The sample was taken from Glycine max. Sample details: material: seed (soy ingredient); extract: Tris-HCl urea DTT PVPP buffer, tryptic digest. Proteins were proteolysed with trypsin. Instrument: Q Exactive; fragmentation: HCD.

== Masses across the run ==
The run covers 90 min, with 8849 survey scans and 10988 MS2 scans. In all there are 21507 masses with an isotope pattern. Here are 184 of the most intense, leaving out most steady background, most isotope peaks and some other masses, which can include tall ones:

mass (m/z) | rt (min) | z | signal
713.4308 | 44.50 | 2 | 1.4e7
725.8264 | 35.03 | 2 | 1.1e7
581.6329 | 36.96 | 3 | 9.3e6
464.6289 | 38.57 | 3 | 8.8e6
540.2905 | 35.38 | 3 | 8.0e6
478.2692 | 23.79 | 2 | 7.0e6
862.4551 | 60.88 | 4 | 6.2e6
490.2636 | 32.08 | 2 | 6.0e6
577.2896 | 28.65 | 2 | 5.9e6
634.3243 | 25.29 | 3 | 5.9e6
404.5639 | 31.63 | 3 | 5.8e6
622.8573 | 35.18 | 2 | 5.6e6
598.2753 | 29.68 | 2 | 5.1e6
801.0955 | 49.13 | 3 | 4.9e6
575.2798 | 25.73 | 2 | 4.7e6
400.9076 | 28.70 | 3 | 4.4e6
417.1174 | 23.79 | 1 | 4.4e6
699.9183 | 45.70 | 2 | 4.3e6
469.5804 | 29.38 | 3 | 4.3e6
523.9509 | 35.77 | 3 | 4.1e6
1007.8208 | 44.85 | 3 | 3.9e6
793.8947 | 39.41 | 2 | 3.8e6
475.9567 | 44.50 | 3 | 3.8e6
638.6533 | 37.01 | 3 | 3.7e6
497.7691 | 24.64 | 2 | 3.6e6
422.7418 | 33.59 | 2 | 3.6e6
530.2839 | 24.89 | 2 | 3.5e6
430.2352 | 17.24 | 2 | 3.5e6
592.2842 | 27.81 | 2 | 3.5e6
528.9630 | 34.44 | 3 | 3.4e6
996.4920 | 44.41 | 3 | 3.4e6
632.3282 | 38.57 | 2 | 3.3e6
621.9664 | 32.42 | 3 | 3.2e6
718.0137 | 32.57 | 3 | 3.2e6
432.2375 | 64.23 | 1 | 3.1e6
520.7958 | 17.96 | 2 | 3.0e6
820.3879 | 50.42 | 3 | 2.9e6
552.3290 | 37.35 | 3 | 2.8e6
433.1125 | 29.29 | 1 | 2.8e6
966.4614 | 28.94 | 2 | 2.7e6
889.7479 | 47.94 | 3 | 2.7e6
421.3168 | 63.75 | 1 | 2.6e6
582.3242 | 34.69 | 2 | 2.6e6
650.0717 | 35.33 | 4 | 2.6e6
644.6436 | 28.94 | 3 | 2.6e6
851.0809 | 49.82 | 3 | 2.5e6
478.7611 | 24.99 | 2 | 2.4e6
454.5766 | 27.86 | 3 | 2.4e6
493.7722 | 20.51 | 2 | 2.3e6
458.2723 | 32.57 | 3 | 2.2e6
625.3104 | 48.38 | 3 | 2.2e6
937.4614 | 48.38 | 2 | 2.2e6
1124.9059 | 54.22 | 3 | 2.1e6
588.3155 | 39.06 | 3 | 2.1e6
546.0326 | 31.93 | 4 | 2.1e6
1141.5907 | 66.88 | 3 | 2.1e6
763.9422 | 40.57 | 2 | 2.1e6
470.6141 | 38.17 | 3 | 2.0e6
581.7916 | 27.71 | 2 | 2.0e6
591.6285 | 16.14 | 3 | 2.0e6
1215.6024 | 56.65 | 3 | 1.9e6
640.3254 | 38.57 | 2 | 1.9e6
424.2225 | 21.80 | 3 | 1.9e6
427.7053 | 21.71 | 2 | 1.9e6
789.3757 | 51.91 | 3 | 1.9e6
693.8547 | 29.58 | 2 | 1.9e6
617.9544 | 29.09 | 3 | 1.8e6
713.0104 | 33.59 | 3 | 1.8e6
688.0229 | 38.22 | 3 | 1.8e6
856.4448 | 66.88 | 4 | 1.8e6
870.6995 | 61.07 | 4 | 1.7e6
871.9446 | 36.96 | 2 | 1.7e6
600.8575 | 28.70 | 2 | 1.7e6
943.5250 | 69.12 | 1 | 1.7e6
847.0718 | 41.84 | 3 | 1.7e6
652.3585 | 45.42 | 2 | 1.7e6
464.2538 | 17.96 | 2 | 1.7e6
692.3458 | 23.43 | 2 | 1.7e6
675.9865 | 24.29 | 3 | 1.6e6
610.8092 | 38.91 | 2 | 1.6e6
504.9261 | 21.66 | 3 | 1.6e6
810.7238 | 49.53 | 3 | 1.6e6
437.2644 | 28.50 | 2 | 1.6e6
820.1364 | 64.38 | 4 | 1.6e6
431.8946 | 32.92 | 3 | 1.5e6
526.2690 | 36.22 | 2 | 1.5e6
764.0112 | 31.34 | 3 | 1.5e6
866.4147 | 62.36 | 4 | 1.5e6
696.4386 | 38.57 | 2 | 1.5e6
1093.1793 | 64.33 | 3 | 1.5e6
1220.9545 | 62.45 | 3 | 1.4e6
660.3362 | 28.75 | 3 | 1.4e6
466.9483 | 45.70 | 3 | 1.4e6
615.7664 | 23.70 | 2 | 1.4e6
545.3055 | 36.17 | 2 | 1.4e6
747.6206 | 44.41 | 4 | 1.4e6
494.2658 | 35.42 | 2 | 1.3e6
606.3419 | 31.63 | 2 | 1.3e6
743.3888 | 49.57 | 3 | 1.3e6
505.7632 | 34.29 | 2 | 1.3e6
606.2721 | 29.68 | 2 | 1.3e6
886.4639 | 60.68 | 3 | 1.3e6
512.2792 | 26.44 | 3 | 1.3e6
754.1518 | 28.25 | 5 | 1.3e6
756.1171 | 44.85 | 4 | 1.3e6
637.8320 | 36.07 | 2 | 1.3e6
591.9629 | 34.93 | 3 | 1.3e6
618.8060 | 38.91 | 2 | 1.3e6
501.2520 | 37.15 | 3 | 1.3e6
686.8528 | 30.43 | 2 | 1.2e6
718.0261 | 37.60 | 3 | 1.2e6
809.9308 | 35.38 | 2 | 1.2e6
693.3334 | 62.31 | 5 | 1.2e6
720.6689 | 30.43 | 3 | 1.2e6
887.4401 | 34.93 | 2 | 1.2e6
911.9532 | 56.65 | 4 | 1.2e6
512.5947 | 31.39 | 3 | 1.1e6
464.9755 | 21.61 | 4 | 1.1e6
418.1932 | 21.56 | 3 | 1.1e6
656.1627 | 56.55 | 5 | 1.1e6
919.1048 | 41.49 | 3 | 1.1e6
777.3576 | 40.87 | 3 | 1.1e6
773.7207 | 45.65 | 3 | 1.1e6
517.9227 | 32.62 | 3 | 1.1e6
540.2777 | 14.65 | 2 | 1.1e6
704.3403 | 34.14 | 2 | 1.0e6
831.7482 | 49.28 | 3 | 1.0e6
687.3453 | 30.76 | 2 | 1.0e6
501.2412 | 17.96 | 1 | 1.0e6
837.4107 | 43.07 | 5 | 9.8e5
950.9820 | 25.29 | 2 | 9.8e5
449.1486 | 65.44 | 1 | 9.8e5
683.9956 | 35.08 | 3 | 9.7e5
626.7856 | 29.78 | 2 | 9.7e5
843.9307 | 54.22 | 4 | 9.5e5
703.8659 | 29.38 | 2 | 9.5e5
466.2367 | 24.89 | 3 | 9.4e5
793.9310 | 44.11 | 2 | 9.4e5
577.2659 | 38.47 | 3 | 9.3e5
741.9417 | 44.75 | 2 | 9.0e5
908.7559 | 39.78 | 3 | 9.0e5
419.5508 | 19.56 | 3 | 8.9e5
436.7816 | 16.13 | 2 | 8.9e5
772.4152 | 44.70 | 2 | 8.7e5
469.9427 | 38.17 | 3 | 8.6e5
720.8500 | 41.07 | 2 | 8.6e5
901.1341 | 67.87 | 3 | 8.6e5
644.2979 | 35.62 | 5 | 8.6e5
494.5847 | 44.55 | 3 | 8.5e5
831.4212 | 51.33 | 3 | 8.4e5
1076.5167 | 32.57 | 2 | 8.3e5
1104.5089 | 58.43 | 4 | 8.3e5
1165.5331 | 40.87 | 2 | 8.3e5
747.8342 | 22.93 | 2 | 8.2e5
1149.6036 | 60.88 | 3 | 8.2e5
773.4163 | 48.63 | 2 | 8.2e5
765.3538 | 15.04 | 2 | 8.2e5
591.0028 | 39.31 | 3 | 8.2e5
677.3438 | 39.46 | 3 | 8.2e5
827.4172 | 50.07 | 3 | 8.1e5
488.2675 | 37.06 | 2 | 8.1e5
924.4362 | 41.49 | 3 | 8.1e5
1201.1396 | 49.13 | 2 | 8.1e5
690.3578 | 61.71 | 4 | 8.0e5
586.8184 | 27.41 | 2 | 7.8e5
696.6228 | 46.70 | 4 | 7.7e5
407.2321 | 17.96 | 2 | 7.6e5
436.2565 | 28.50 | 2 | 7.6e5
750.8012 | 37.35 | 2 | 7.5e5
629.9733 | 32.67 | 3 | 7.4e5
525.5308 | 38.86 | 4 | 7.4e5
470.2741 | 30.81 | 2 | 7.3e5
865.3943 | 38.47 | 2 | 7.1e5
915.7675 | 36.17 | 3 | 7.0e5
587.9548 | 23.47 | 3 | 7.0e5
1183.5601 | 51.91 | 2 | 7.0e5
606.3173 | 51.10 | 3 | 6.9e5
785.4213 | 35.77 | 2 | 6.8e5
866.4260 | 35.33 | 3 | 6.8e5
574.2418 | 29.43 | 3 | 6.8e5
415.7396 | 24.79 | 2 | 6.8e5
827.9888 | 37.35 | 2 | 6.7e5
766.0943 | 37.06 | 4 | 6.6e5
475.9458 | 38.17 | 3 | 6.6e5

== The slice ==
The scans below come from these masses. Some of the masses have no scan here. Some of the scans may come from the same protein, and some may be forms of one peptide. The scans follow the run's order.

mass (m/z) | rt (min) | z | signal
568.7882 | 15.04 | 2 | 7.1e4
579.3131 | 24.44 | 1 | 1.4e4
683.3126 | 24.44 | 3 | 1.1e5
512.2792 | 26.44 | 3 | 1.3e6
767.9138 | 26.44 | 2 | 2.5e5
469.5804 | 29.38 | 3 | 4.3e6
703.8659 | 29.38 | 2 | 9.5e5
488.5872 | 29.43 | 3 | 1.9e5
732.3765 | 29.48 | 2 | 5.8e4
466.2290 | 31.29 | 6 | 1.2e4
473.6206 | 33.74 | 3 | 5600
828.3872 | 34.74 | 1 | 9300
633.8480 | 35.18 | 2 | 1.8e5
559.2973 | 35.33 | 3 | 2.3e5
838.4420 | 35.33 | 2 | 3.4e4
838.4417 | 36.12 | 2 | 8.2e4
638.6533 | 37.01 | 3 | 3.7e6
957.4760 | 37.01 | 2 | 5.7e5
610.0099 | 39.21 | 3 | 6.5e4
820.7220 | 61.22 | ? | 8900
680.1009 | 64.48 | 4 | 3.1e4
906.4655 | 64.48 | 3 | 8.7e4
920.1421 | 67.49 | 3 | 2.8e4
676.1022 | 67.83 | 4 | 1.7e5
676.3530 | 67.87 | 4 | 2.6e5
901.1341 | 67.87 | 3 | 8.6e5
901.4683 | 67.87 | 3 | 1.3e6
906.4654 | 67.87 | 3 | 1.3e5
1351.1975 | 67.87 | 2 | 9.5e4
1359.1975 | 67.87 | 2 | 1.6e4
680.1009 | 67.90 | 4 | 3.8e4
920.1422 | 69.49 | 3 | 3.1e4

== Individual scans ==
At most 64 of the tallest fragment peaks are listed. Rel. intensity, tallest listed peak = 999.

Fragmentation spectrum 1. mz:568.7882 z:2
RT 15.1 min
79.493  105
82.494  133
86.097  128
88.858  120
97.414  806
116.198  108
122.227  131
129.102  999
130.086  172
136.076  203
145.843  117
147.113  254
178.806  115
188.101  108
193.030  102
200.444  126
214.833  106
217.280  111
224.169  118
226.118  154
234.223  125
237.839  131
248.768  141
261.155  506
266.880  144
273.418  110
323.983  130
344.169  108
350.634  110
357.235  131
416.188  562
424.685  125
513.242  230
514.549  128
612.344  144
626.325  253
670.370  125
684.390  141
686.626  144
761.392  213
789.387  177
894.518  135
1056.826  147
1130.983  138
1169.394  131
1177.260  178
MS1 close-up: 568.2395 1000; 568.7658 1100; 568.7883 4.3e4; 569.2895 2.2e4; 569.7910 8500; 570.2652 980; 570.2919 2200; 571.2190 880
Explained peaks:
y1	147.11
y2	261.16
b3	416.19
b4	513.24
b5	626.33
b6	789.39
y1-18	129.10
y1-17	130.09
a6	761.39
imm. L/I	86.10
imm. Y	136.08
Possible identities:
1) [+57.0215]-SRDPIYSNK | likely
Protein: Beta-conglycinin alpha subunit 1 (CG-3, P0DO16) (or a close relative), if the peptide is right

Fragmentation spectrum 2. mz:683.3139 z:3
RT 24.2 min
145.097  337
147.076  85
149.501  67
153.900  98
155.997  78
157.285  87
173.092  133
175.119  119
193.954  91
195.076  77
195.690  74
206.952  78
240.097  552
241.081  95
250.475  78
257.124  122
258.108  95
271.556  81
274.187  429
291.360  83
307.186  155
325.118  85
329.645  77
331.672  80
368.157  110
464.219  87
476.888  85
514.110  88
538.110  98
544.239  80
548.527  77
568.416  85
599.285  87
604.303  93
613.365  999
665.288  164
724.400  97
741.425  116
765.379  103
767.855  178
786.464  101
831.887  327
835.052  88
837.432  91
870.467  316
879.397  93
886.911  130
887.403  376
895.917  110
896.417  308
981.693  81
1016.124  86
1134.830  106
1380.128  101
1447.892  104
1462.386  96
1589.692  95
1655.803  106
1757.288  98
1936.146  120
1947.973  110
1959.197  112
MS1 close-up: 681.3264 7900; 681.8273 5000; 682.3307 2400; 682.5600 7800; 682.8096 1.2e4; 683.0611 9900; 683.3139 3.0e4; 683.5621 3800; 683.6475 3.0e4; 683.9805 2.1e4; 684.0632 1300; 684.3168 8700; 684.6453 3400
Explained peaks:
y1	175.12
y2	274.19
y5	613.37
y5(2+)	307.19
y6	741.43
y7	870.47
y12(2+)	767.86
y13(2+)	831.89
y14(2+)	895.92
b2	258.11
y6-17	724.40
y14-18(2+)	886.91
y14-17(2+)	887.40
b2-18	240.10
b2-17	241.08
b3-18	368.16
int QQ	257.12
Possible identities:
1) EQQQEQQQEEQPLEVR + a sodium ion in place of a proton (+21.982 Da) (site open) | very likely
Protein: Beta-conglycinin alpha subunit 1 (CG-3, P0DO16)

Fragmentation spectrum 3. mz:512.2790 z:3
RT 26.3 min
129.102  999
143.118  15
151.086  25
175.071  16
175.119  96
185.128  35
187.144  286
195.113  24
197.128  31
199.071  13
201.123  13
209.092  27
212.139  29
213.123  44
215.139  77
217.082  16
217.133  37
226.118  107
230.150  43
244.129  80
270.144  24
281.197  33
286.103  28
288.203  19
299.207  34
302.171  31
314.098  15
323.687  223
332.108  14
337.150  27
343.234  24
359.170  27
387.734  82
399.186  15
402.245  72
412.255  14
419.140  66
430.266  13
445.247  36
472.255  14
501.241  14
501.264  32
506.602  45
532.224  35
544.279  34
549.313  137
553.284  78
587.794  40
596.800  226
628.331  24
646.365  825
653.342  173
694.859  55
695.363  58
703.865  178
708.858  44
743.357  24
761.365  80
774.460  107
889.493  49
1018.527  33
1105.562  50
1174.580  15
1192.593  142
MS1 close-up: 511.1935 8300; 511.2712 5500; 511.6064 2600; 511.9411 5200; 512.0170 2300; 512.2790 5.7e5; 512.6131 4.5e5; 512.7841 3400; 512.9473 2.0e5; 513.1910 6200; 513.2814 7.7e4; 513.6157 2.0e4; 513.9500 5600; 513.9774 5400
Explained peaks:
y1	175.12
y2	288.20
y3	402.25
y4	549.31
y5	646.37
y5(2+)	323.69
y6	774.46
y6(2+)	387.73
y7	889.49
y7(2+)	445.25
y8	1018.53
y9	1105.56
y9(2+)	553.28
y10	1192.59
y10(2+)	596.80
y11(2+)	653.34
y12(2+)	703.87
b2	230.15
b3	343.23
b4	430.27
b7	761.37
y9-18(2+)	544.28
y10-18	1174.58
y10-18(2+)	587.79
y12-18(2+)	694.86
b2-18	212.14
b2-17	213.12
b4-18	412.26
b6-18	628.33
b7-18	743.36
p-17(3+)	506.60
int SS	175.07
int TI-28	187.14
int TI-18	197.13
int SE-18	199.07
int IS	201.12
int TI	215.14
int SE	217.08
int DK	244.13
int TIS	302.17
int SED-18	314.10
int SED	332.11
int PFN	359.17
int SSED	419.14
int PFNL	472.26
y12-18(2+) iso1	695.36
Possible identities:
1) KTISSEDKPFNLR | near certain
Protein: Beta-conglycinin alpha subunit 1 (CG-3, P0DO16) (or a close relative)

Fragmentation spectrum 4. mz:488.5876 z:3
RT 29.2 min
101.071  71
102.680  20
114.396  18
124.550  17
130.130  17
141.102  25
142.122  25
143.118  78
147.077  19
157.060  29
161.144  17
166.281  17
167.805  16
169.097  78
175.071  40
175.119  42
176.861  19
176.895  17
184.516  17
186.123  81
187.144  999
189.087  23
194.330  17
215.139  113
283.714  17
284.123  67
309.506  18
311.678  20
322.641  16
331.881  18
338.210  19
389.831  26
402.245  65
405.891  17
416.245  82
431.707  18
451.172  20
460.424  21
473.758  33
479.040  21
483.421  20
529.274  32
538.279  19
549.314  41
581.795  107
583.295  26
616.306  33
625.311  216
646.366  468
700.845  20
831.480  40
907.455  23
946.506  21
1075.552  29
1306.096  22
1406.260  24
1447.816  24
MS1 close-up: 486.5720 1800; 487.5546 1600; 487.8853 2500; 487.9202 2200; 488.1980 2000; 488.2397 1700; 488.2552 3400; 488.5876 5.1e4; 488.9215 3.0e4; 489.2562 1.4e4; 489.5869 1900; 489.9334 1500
Compared with scan 3, this peptide measures about 71.07 Da lighter. Recurring here: that scan's y1, y3, y4 and y5.
Explained peaks:
y1	175.12
y3	402.25
y4	549.31
y5	646.37
y6	831.48
y6(2+)	416.25
y7	946.51
y7(2+)	473.76
y8	1075.55
y8(2+)	538.28
y9(2+)	581.80
y10(2+)	625.31
b2	215.14
y8-18(2+)	529.27
y10-18(2+)	616.31
a2	187.14
int SS-28	147.08
int SS-18	157.06
int SS	175.07
Possible identities:
1) TISSEDK[+57.0215]PFNLR | very likely
Protein: Beta-conglycinin alpha subunit 1 (CG-3, P0DO16) (or a close relative)

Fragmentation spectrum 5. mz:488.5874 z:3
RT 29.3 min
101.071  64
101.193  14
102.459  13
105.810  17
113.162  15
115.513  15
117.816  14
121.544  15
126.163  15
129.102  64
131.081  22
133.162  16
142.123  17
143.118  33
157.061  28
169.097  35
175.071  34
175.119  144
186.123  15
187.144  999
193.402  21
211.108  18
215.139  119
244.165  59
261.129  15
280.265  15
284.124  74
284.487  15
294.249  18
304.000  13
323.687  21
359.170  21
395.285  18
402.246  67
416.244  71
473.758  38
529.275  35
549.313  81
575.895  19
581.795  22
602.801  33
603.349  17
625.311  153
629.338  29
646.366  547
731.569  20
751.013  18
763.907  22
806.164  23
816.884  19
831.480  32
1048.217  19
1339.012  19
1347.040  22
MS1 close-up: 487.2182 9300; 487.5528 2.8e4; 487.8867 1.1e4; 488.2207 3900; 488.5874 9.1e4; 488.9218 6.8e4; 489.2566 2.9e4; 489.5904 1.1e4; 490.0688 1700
The same precursor as scan 4 and at about the same time. Recurring here: that scan's y3, y4, y5, y6, y6(2+), y7(2+), y9(2+) and y10(2+).
Explained peaks:
y1	175.12
y3	402.25
y4	549.31
y5	646.37
y5(2+)	323.69
y6	831.48
y6(2+)	416.24
y7(2+)	473.76
y9(2+)	581.80
y10(2+)	625.31
b2	215.14
y5-17	629.34
y8-18(2+)	529.28
a2	187.14
int SS-18	157.06
int SS	175.07
int PFN	359.17
Possible identities:
1) TISSEDK[+57.0215]PFNLR | very likely
Protein: Beta-conglycinin alpha subunit 1 (CG-3, P0DO16) (or a close relative)

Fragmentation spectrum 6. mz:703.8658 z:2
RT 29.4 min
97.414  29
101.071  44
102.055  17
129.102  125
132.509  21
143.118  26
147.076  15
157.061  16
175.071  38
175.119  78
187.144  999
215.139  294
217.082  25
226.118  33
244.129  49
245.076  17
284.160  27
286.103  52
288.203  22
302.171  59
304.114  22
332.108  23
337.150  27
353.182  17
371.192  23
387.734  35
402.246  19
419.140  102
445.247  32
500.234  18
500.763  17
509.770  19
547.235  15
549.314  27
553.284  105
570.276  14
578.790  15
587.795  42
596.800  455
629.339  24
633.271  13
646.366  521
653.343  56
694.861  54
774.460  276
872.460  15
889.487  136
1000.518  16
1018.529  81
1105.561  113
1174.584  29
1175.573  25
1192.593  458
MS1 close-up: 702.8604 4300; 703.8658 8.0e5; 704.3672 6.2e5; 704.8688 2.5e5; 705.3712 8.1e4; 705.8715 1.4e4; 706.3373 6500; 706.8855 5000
Relative to scan 5, this peptide measures about 57.02 Da lighter. Shared peaks include that scan's b2, y1, y3, y4 and y5. Moved by the same mass, divided by the ion's charge: that scan's y6 to 774.46, y6(2+) to 387.73, y7(2+) to 445.25, y9(2+) to 553.28, y10(2+) to 596.80.
Explained peaks:
y1	175.12
y2	288.20
y3	402.25
y4	549.31
y5	646.37
y6	774.46
y6(2+)	387.73
y7	889.49
y7(2+)	445.25
y8	1018.53
y8(2+)	509.77
y9	1105.56
y9(2+)	553.28
y10	1192.59
y10(2+)	596.80
y11(2+)	653.34
b2	215.14
b3	302.17
b6	633.27
y5-17	629.34
y7-17	872.46
y8-18	1000.52
y8-18(2+)	500.76
y10-18	1174.58
y10-17	1175.57
y10-18(2+)	587.80
b3-18	284.16
b4-18	371.19
b5-18	500.23
a2	187.14
p-18(2+)	694.86
int SS-28	147.08
int SS-18	157.06
int SS	175.07
int SE	217.08
int DK	244.13
int ED	245.08
int SSE-18	286.10
int SSE	304.11
int SED	332.11
int SSED	419.14
imm. E	102.06
Possible identities:
1) TISSEDKPFNLR | near certain
Protein: Beta-conglycinin alpha subunit 1 (CG-3, P0DO16) (or a close relative)

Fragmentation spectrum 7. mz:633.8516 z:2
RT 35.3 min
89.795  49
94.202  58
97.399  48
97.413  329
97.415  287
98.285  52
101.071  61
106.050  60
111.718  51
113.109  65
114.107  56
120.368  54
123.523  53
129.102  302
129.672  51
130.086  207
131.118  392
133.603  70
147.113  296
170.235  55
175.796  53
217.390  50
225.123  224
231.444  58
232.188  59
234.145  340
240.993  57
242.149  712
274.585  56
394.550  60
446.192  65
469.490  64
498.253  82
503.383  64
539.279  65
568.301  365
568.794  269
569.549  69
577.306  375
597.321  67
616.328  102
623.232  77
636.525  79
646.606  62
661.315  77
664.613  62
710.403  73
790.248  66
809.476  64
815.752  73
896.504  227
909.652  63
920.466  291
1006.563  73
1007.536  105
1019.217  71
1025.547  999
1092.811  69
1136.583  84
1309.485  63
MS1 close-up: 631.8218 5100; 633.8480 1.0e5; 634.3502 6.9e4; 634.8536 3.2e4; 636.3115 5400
Explained peaks:
y1	147.11
y2	234.15
y4	498.25
y5	597.32
y6	710.40
y7	809.48
y8	896.50
y9	1025.55
y10(2+)	577.31
b2	242.15
b8	920.47
y1-18	129.10
y1-17	130.09
y9-18	1007.54
y10-17	1136.58
y10-18(2+)	568.30
y10-17(2+)	568.79
b2-17	225.12
b5-18	539.28
imm. Q	101.07
Possible identities:
1) LQESVIVEISK + a sodium ion in place of a proton (+21.982 Da) (site open) | very likely
Protein: Beta-conglycinin alpha subunit 1 (CG-3, P0DO16) (or a close relative)

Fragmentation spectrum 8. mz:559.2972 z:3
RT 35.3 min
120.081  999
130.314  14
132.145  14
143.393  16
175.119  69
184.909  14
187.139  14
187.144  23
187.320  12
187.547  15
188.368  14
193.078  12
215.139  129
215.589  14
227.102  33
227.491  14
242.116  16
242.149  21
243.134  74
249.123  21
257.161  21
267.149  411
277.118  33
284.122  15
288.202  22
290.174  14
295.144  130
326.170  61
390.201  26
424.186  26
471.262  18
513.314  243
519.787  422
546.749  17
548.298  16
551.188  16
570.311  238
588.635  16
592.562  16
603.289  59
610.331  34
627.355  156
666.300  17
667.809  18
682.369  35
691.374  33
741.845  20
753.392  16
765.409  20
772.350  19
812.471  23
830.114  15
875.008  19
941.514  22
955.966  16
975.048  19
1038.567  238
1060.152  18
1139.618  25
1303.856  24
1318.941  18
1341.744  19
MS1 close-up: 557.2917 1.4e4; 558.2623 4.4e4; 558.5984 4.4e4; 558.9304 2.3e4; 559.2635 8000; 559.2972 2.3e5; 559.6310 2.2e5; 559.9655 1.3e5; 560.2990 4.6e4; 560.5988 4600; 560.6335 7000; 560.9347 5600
Explained peaks:
y1	175.12
y2	288.20
y4	513.31
y4(2+)	257.16
y5	627.36
y6	812.47
y7	941.51
y7(2+)	471.26
y8	1038.57
y8(2+)	519.79
y9	1139.62
y9(2+)	570.31
y11(2+)	691.37
b2	295.14
b3	424.19
y5-17	610.33
y11-18(2+)	682.37
a2	267.15
int IT-28	187.14
int IT	215.14
int PE	227.10
int QL	242.15
int EI	243.13
int FE-28	249.12
int FE	277.12
int FEI	390.20
imm. F	120.08
Possible identities:
1) FFEITPEK[+57.0215]NPQLR | very likely
Protein: Beta-conglycinin alpha subunit 1 (CG-3, P0DO16) (or a close relative)

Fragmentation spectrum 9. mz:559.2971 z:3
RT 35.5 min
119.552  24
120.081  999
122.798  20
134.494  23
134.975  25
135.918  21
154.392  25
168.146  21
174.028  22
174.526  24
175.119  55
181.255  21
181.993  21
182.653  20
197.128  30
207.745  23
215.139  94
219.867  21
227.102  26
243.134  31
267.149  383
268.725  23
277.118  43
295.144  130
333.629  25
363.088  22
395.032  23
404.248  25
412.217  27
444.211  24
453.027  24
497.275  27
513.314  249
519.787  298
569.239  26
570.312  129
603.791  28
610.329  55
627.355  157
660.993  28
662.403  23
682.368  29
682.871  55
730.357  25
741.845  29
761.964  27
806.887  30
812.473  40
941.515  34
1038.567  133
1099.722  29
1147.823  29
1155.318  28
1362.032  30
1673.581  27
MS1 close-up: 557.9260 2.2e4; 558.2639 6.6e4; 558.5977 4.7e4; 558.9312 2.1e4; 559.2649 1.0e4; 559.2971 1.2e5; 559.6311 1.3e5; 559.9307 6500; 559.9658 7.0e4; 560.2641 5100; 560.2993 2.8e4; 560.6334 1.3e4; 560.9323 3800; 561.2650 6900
The same precursor as scan 8 and at about the same time. Shared peaks include scan 8's y1, y4, y5, y6, y7, y8, y8(2+) and y9(2+).
Explained peaks:
y1	175.12
y4	513.31
y5	627.36
y6	812.47
y7	941.52
y8	1038.57
y8(2+)	519.79
y9(2+)	570.31
b2	295.14
y5-17	610.33
y11-18(2+)	682.37
a2	267.15
int IT-18	197.13
int IT	215.14
int PE	227.10
int EI	243.13
int FE	277.12
int PEK[+57.0215]	412.22
imm. F	120.08
Possible identities:
1) FFEITPEK[+57.0215]NPQLR | likely
Protein: Beta-conglycinin alpha subunit 1 (CG-3, P0DO16) (or a close relative), if the peptide is right

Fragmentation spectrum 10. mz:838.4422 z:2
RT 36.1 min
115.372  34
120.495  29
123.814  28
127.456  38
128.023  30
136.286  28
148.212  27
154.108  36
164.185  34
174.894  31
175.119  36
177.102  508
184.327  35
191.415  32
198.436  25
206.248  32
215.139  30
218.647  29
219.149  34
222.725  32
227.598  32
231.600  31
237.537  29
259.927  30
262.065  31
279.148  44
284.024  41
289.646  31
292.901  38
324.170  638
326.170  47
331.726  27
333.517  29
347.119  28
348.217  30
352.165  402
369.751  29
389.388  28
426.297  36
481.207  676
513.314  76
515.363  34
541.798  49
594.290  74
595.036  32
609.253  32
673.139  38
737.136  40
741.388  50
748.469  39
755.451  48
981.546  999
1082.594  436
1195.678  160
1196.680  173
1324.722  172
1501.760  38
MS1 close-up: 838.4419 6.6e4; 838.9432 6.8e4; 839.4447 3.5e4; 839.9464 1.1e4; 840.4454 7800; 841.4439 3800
Explained peaks:
y1	175.12
y4	513.31
y6	755.45
y8	981.55
y9	1082.59
y9(2+)	541.80
y10	1195.68
y11	1324.72
b2	352.17
b3	481.21
b4	594.29
b12	1501.76
a1	177.10
a2	324.17
int IT	215.14
y10 iso1	1196.68
Possible identities:
1) [+57.0215]-FFEITPEKNPQLR | toss-up
Protein: Beta-conglycinin alpha subunit 1 (CG-3, P0DO16) (or a close relative), if the peptide is right

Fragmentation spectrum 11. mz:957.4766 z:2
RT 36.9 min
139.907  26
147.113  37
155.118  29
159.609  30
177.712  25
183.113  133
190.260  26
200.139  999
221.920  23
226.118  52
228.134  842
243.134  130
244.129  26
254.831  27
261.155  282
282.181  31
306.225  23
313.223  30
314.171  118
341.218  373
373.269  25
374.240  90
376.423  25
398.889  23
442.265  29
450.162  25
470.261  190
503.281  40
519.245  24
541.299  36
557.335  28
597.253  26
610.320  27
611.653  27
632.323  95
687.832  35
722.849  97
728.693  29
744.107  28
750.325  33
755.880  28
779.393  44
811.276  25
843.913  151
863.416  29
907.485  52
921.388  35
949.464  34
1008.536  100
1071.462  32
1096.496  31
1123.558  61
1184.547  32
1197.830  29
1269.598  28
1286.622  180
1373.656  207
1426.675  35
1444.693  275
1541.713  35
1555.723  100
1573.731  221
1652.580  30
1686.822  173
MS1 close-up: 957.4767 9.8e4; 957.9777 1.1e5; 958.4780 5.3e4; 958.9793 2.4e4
Explained peaks:
y1	147.11
y2	261.16
y3	374.24
y4	503.28
y5	632.32
y6	779.39
y7	907.49
y8	1008.54
y9	1123.56
y10	1286.62
y11	1373.66
y12	1444.69
y12(2+)	722.85
y13	1573.73
y14	1686.82
y14(2+)	843.91
b2	228.13
b3	341.22
b4	470.26
b5	541.30
y2-17	244.13
y10-17	1269.60
y12-18	1426.68
y13-18	1555.72
b6-18	610.32
a2	200.14
a3	313.22
a4	442.27
int LE	243.13
int LEA	314.17
int FEEI	519.25
Possible identities:
1) NILEASYDTKFEEINK | near certain
Protein: Beta-conglycinin alpha subunit 1 (CG-3, P0DO16) (or a close relative)

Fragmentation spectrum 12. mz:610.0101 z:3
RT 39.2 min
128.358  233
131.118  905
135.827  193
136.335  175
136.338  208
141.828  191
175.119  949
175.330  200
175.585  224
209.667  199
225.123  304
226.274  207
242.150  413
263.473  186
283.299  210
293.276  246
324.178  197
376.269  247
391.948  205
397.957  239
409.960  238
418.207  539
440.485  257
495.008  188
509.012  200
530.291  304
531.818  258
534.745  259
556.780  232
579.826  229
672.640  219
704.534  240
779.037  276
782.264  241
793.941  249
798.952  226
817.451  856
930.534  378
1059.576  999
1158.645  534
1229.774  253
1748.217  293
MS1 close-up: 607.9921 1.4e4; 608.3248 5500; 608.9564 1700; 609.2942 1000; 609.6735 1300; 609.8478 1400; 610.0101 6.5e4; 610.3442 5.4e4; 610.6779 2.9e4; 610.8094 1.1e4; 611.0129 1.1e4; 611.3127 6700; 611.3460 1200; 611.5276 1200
Explained peaks:
y1	175.12
y6	817.45
y7	930.53
y8	1059.58
y8(2+)	530.29
y9	1158.65
y9(2+)	579.83
y13(2+)	793.94
b2	242.15
b2-17	225.12
Possible identities:
1) LQESVIVEISK[+57.0215]EQIR | long shot
2) LQESVIVEISKE[+57.0215]QIR | long shot
The site of the modification is ambiguous.
Protein: Beta-conglycinin alpha subunit 1 (CG-3, P0DO16), if the peptide is right

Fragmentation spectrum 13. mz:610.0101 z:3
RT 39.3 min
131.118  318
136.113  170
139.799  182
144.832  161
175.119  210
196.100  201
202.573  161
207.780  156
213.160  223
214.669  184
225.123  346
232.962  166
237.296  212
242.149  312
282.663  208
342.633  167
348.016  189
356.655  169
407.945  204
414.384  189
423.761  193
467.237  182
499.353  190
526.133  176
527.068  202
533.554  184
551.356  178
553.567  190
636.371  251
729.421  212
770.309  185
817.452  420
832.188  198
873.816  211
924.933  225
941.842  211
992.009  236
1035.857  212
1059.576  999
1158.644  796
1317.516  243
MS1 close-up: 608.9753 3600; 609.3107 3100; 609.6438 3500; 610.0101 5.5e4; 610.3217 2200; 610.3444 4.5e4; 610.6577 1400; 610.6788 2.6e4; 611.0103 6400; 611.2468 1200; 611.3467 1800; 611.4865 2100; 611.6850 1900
Explained peaks:
y1	175.12
y6	817.45
y8	1059.58
y9	1158.64
y10(2+)	636.37
y12(2+)	729.42
b2	242.15
b2-17	225.12
Possible identities:
1) LQESVIVEISK[+57.0215]EQIR | toss-up
2) LQESVIVEISKE[+57.0215]QIR | long shot
The site of the modification is ambiguous.
Protein: Beta-conglycinin alpha subunit 1 (CG-3, P0DO16), if the peptide is right

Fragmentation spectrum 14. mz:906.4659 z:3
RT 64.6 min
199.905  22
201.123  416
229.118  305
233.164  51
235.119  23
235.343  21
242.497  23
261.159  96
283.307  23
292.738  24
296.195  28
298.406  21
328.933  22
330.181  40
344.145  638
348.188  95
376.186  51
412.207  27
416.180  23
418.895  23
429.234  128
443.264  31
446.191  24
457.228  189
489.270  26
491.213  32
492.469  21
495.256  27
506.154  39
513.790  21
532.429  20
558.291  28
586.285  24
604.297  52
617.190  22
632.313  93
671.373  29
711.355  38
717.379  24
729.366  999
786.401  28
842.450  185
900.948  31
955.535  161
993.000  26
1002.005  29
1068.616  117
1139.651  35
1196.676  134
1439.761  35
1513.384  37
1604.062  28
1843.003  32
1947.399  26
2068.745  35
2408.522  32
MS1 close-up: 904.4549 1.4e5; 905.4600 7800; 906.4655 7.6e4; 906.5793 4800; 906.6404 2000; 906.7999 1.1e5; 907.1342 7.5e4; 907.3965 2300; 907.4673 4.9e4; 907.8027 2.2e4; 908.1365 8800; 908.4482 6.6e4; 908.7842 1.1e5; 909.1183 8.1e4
Explained peaks:
y3	348.19
y4	495.26
y5	632.31
y6	729.37
y7	842.45
y8	955.54
y9	1068.62
y10	1139.65
y11	1196.68
y13	1439.76
y16(2+)	900.95
b2	229.12
b3	344.15
b4	457.23
b5	604.30
b6	717.38
y6-18	711.36
b5-18	586.29
b7-18	786.40
a2	201.12
a4	429.23
int IF-28	233.16
int PH	235.12
int IF	261.16
int DIF	376.19
int LDIF	489.27
int DM[+15.9949]NE	506.15
Possible identities:
1) DLDIFLSIVDM[+15.9949]NEGALLLPHFNSK | near certain
Protein: Beta-conglycinin alpha subunit 1 (CG-3, P0DO16)

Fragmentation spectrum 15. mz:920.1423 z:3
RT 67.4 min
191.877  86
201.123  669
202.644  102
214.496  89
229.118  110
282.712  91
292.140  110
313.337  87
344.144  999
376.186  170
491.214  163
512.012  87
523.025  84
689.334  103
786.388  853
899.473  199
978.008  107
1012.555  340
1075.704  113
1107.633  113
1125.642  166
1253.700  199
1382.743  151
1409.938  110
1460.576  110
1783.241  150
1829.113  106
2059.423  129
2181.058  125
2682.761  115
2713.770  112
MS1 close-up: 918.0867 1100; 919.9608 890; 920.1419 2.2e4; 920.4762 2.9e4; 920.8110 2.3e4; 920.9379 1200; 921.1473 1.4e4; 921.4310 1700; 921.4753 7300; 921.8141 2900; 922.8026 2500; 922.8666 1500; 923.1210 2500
Explained peaks:
y5	689.33
y6	786.39
y7	899.47
y8	1012.56
y9	1125.64
y11	1253.70
y12	1382.74
y17(2+)	978.01
b2	229.12
b3	344.14
y9-18	1107.63
a2	201.12
int PH[+57.0215]	292.14
int DIF	376.19
Possible identities:
1) DLDIFLSIVDMNEGALLLPH[+57.0215]FNSK | long shot
Protein: Beta-conglycinin alpha subunit 1 (CG-3, P0DO16), if the peptide is right

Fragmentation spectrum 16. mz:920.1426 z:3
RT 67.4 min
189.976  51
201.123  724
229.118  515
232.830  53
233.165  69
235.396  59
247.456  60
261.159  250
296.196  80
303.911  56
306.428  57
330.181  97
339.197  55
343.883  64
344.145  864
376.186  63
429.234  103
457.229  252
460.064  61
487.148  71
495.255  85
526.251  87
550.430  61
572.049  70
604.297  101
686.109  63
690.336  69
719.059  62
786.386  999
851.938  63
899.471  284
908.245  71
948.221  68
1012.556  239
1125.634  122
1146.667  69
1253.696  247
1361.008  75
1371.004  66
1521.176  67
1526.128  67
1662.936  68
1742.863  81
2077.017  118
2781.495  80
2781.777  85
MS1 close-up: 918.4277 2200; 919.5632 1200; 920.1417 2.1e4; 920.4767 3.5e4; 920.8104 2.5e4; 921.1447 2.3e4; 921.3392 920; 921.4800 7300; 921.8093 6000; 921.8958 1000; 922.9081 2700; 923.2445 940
Explained peaks:
y4	495.26
y6	786.39
y7	899.47
y8	1012.56
y9	1125.63
y11	1253.70
y15	1742.86
b2	229.12
b3	344.15
b4	457.23
b5	604.30
a2	201.12
a4	429.23
int IF-28	233.17
int IF	261.16
int DIF	376.19
Possible identities:
1) DLDIFLSIVDMNEGALLLPH[+57.0215]FNSK | toss-up
Protein: Beta-conglycinin alpha subunit 1 (CG-3, P0DO16), if the peptide is right

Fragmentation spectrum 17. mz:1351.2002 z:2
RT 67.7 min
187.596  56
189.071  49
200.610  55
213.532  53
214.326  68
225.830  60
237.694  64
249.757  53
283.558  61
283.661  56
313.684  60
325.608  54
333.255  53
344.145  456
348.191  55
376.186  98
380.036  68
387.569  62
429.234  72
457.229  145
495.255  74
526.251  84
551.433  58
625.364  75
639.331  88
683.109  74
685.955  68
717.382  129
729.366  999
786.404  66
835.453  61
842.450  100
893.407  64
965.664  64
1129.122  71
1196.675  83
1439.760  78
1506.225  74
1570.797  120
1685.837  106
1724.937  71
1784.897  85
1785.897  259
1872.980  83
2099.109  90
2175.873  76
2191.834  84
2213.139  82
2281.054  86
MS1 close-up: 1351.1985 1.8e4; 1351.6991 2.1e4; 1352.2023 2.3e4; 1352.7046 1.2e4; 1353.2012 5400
Relative to scan 14, this peptide measures about 15.99 Da lighter. Shared peaks include that scan's b4, b6, y3, y4, y6, y7, y11 and y13.
Explained peaks:
y3	348.19
y4	495.26
y6	729.37
y7	842.45
y11	1196.68
y13	1439.76
y14	1570.80
y15	1685.84
y16	1784.90
b3	344.15
b4	457.23
b6	717.38
b7-18	786.40
a4	429.23
int DIF	376.19
Possible identities:
1) DLDIFLSIVDMNEGALLLPHFNSK | near certain
Protein: Beta-conglycinin alpha subunit 1 (CG-3, P0DO16)

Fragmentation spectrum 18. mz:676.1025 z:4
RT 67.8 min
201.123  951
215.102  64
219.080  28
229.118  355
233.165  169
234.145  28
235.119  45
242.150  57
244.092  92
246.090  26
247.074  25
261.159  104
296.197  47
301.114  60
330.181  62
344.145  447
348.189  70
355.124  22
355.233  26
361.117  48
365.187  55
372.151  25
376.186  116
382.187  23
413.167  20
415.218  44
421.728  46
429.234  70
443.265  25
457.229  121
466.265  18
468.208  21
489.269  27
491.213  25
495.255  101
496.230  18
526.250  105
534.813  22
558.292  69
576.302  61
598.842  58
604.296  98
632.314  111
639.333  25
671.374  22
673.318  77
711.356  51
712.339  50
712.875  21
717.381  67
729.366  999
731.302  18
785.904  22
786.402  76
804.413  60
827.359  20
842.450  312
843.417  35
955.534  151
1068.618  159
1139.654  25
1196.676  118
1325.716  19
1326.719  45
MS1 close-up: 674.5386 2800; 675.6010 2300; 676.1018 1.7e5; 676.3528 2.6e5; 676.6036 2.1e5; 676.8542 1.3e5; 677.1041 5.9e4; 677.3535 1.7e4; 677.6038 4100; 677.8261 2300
Same neutral mass as scan 17, in a different charge state and at about the same time. The peaks in common include that scan's b3, b4, b6, y3, y4, y6, y7 and y11.
Explained peaks:
y2	234.15
y3	348.19
y4	495.26
y5	632.31
y6	729.37
y6(2+)	365.19
y7	842.45
y7(2+)	421.73
y8	955.53
y9	1068.62
y9(2+)	534.81
y10	1139.65
y11	1196.68
y11(2+)	598.84
y12	1325.72
y14(2+)	785.90
y15(2+)	843.42
b2	229.12
b3	344.15
b4	457.23
b5	604.30
b6	717.38
b7	804.41
y3-18	330.18
y6-18	711.36
y6-17	712.34
b7-18	786.40
a2	201.12
a4	429.23
a5	576.30
int VD	215.10
int DM-28	219.08
int IF-28	233.17
int PH	235.12
int GAL	242.15
int NE	244.09
int MN	246.09
int DM	247.07
int IF	261.16
int NEG	301.11
int GALL	355.23
int DMN	361.12
int NEGA	372.15
int DIF	376.19
int PHF	382.19
int SIVD	415.22
int LDIF	489.27
int PHFN	496.23
Possible identities:
1) DLDIFLSIVDMNEGALLLPHFNSK | near certain
Protein: Beta-conglycinin alpha subunit 1 (CG-3, P0DO16)

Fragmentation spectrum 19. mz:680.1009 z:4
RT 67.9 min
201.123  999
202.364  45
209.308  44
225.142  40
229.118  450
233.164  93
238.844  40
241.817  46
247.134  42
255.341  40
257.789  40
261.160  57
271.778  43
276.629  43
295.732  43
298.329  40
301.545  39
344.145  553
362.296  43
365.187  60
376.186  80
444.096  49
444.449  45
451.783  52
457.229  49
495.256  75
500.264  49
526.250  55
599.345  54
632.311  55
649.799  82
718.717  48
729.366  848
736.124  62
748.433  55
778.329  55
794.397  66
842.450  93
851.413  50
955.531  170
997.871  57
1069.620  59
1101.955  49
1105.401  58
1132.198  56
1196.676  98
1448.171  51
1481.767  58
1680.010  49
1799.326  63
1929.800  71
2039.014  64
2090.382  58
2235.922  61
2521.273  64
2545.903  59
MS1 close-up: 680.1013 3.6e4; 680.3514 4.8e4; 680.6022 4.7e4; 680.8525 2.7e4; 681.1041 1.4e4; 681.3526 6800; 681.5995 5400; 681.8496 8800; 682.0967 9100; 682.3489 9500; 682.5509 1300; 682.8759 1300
Same neutral mass as scan 14, at another charge, but 3 min later. Shared peaks include that scan's b3, b4, y4, y5, y6, y7, y8 and y11.
Explained peaks:
y4	495.26
y5	632.31
y6	729.37
y6(2+)	365.19
y7	842.45
y8	955.53
y11	1196.68
y15(2+)	851.41
b2	229.12
b3	344.15
b4	457.23
a2	201.12
int IF-28	233.16
int IF	261.16
int DIF	376.19
Possible identities:
1) DLDIFLSIVDM[+15.9949]NEGALLLPHFNSK | very likely
Protein: Beta-conglycinin alpha subunit 1 (CG-3, P0DO16)

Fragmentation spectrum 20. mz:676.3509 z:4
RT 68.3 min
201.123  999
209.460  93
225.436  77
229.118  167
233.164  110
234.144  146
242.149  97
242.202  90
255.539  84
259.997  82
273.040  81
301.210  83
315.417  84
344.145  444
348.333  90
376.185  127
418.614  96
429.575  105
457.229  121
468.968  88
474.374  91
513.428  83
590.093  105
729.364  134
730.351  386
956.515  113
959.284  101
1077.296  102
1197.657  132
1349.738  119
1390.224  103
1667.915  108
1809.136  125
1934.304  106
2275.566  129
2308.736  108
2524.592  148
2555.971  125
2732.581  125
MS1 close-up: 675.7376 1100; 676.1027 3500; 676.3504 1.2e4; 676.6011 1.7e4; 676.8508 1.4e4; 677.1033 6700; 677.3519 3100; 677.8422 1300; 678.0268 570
Against scan 17, this peptide measures about 0.99 Da heavier. Shared peaks include that scan's b3 and b4. Shifted by that mass: scan 17's y6 to 730.35, y11 to 1197.66.
Explained peaks:
y2	234.14
y6	730.35
y8	956.52
y11	1197.66
b2	229.12
b3	344.15
b4	457.23
a2	201.12
int GAL	242.15
int DIF	376.19
Possible identities:
1) DLDIFLSIVDMNEGALLLPHFN[+0.9840]SK | very likely
Protein: Beta-conglycinin alpha subunit 1 (CG-3, P0DO16)

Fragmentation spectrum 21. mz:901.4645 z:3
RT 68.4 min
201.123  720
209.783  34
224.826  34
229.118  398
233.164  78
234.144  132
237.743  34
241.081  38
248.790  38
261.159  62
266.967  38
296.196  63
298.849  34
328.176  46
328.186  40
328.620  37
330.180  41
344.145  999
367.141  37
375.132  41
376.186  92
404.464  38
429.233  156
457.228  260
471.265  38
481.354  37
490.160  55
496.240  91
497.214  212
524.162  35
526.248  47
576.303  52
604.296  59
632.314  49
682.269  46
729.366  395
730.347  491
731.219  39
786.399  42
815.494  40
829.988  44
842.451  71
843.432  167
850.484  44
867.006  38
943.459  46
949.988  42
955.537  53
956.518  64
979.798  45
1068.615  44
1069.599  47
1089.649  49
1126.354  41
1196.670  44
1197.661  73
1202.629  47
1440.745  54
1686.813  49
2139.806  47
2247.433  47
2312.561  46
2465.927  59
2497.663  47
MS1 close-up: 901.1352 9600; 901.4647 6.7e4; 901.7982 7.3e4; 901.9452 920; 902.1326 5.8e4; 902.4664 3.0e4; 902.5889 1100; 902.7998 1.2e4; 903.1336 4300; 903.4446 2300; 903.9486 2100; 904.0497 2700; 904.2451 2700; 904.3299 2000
Same neutral mass as scan 20, at another charge and at about the same time. Recurring here: scan 20's b2, b3, b4, y2, y6, y8 and y11.
Explained peaks:
y2	234.14
y4	496.24
y6	730.35
y7	843.43
y8	956.52
y9	1069.60
y11	1197.66
y13	1440.75
y14(2+)	786.40
y15	1686.81
y17(2+)	949.99
b2	229.12
b3	344.15
b4	457.23
b5	604.30
a2	201.12
a4	429.23
a5	576.30
int IF-28	233.16
int IF	261.16
int IVD	328.19
int MNE	375.13
int DIF	376.19
int DMNE	490.16
int PHFN[+0.9840]	497.21
Possible identities:
1) DLDIFLSIVDMNEGALLLPHFN[+0.9840]SK | likely
2) DLDIFLSIVDMN[+0.9840]EGALLLPHFNSK | long shot
The site of the modification is ambiguous.
Protein: Beta-conglycinin alpha subunit 1 (CG-3, P0DO16)

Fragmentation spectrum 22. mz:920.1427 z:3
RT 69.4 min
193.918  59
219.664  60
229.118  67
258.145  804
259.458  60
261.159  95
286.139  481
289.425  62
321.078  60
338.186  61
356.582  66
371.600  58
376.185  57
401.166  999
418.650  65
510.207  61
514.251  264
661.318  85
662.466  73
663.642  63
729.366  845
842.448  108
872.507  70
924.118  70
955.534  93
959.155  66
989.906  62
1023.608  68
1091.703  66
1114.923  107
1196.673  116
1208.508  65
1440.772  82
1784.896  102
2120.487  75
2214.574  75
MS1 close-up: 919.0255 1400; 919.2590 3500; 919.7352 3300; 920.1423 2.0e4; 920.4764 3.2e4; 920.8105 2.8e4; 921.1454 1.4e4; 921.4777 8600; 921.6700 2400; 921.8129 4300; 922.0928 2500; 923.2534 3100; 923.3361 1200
Explained peaks:
y6	729.37
y7	842.45
y8	955.53
y11	1196.67
y16	1784.90
b2	286.14
b3	401.17
b4	514.25
b5	661.32
a2	258.15
int LD	229.12
int IF	261.16
int DIF	376.19
Possible identities:
1) [+57.0215]-DLDIFLSIVDMNEGALLLPHFNSK | long shot
Protein: Beta-conglycinin alpha subunit 1 (CG-3, P0DO16), if the peptide is right

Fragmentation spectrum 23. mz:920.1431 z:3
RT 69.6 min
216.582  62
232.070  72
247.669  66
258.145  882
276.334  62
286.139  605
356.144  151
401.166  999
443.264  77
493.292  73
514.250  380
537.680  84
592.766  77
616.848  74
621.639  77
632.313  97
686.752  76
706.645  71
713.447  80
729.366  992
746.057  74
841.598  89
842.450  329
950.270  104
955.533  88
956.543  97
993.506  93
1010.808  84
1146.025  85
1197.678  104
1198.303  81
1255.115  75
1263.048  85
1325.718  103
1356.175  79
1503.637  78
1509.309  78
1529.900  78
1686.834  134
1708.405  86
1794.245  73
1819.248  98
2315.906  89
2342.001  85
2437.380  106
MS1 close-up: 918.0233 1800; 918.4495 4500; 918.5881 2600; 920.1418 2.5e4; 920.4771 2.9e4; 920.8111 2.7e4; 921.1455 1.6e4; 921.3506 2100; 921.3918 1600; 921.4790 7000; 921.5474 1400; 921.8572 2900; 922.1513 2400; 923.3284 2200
Explained peaks:
y5	632.31
y6	729.37
y7	842.45
y8	955.53
y12	1325.72
b2	286.14
b3	401.17
b4	514.25
a2	258.15
y8 iso1	956.54
Possible identities:
1) [+57.0215]-DLDIFLSIVDMNEGALLLPHFNSK | toss-up
Protein: Beta-conglycinin alpha subunit 1 (CG-3, P0DO16), if the peptide is right

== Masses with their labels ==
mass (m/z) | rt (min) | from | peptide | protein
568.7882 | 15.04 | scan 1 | [+57.0215]-SRDPIYSNK (uncertain) | CG-3 (or a close relative), if the peptide is right
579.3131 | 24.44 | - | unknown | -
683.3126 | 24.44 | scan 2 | EQQQEQQQEEQPLEVR + a sodium ion in place of a proton (+21.982 Da) (site open) | CG-3
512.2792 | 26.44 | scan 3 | KTISSEDKPFNLR | CG-3 (or a close relative)
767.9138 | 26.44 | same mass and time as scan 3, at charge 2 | KTISSEDKPFNLR | CG-3 (or a close relative)
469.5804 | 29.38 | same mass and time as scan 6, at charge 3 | TISSEDKPFNLR | CG-3 (or a close relative)
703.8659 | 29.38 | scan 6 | TISSEDKPFNLR | CG-3 (or a close relative)
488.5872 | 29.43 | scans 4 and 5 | TISSEDK[+57.0215]PFNLR | CG-3 (or a close relative)
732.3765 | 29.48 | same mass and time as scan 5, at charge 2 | TISSEDK[+57.0215]PFNLR | CG-3 (or a close relative)
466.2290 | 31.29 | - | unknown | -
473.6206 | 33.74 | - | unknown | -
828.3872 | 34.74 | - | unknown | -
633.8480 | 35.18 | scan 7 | LQESVIVEISK and a sodium ion in place of a proton (+21.982 Da), position not fixed by the fragments | CG-3 (or a close relative)
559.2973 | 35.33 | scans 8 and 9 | FFEITPEK[+57.0215]NPQLR | CG-3 (or a close relative)
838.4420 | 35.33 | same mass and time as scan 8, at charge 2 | FFEITPEK[+57.0215]NPQLR | CG-3 (or a close relative)
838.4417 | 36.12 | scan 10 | [+57.0215]-FFEITPEKNPQLR (uncertain) | CG-3 (or a close relative), if the peptide is right
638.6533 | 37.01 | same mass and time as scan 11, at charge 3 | NILEASYDTKFEEINK | CG-3 (or a close relative)
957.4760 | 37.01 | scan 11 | NILEASYDTKFEEINK | CG-3 (or a close relative)
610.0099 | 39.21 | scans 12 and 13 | LQESVIVEISK[+57.0215]EQIR (only a guess) | CG-3, if the peptide is right
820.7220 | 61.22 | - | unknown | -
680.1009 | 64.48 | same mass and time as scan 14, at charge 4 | DLDIFLSIVDM[+15.9949]NEGALLLPHFNSK | CG-3
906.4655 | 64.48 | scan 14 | DLDIFLSIVDM[+15.9949]NEGALLLPHFNSK | CG-3
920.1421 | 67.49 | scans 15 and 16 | DLDIFLSIVDMNEGALLLPH[+57.0215]FNSK (only a guess) | CG-3, if the peptide is right
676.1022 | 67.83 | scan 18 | DLDIFLSIVDMNEGALLLPHFNSK | CG-3
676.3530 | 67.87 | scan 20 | DLDIFLSIVDMNEGALLLPHFN[+0.9840]SK | CG-3
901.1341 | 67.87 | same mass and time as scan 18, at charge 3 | DLDIFLSIVDMNEGALLLPHFNSK | CG-3
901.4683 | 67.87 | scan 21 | DLDIFLSIVDMNEGALLLPHFN[+0.9840]SK (site uncertain) | CG-3
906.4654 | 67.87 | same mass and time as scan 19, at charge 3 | DLDIFLSIVDM[+15.9949]NEGALLLPHFNSK | CG-3
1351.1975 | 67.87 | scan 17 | DLDIFLSIVDMNEGALLLPHFNSK | CG-3
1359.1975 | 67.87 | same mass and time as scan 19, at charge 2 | DLDIFLSIVDM[+15.9949]NEGALLLPHFNSK | CG-3
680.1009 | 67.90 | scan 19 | DLDIFLSIVDM[+15.9949]NEGALLLPHFNSK | CG-3
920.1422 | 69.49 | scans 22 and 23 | [+57.0215]-DLDIFLSIVDMNEGALLLPHFNSK (only a guess) | CG-3, if the peptide is right

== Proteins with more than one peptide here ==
- Scans 2, 3, 4, 5, 6, 7, 8, 11, 14, 17, 18, 19, 20 and 21: 7 peptides of Beta-conglycinin alpha subunit 1 (CG-3, P0DO16). These scans cover residues 340-355, 371-381, 397-409, 422-458 and 479-494 of its 605 residues. 5 of the peptides could also come from a close relative. Scans 1, 9, 10, 12, 13, 15, 16, 22 and 23 may belong here too.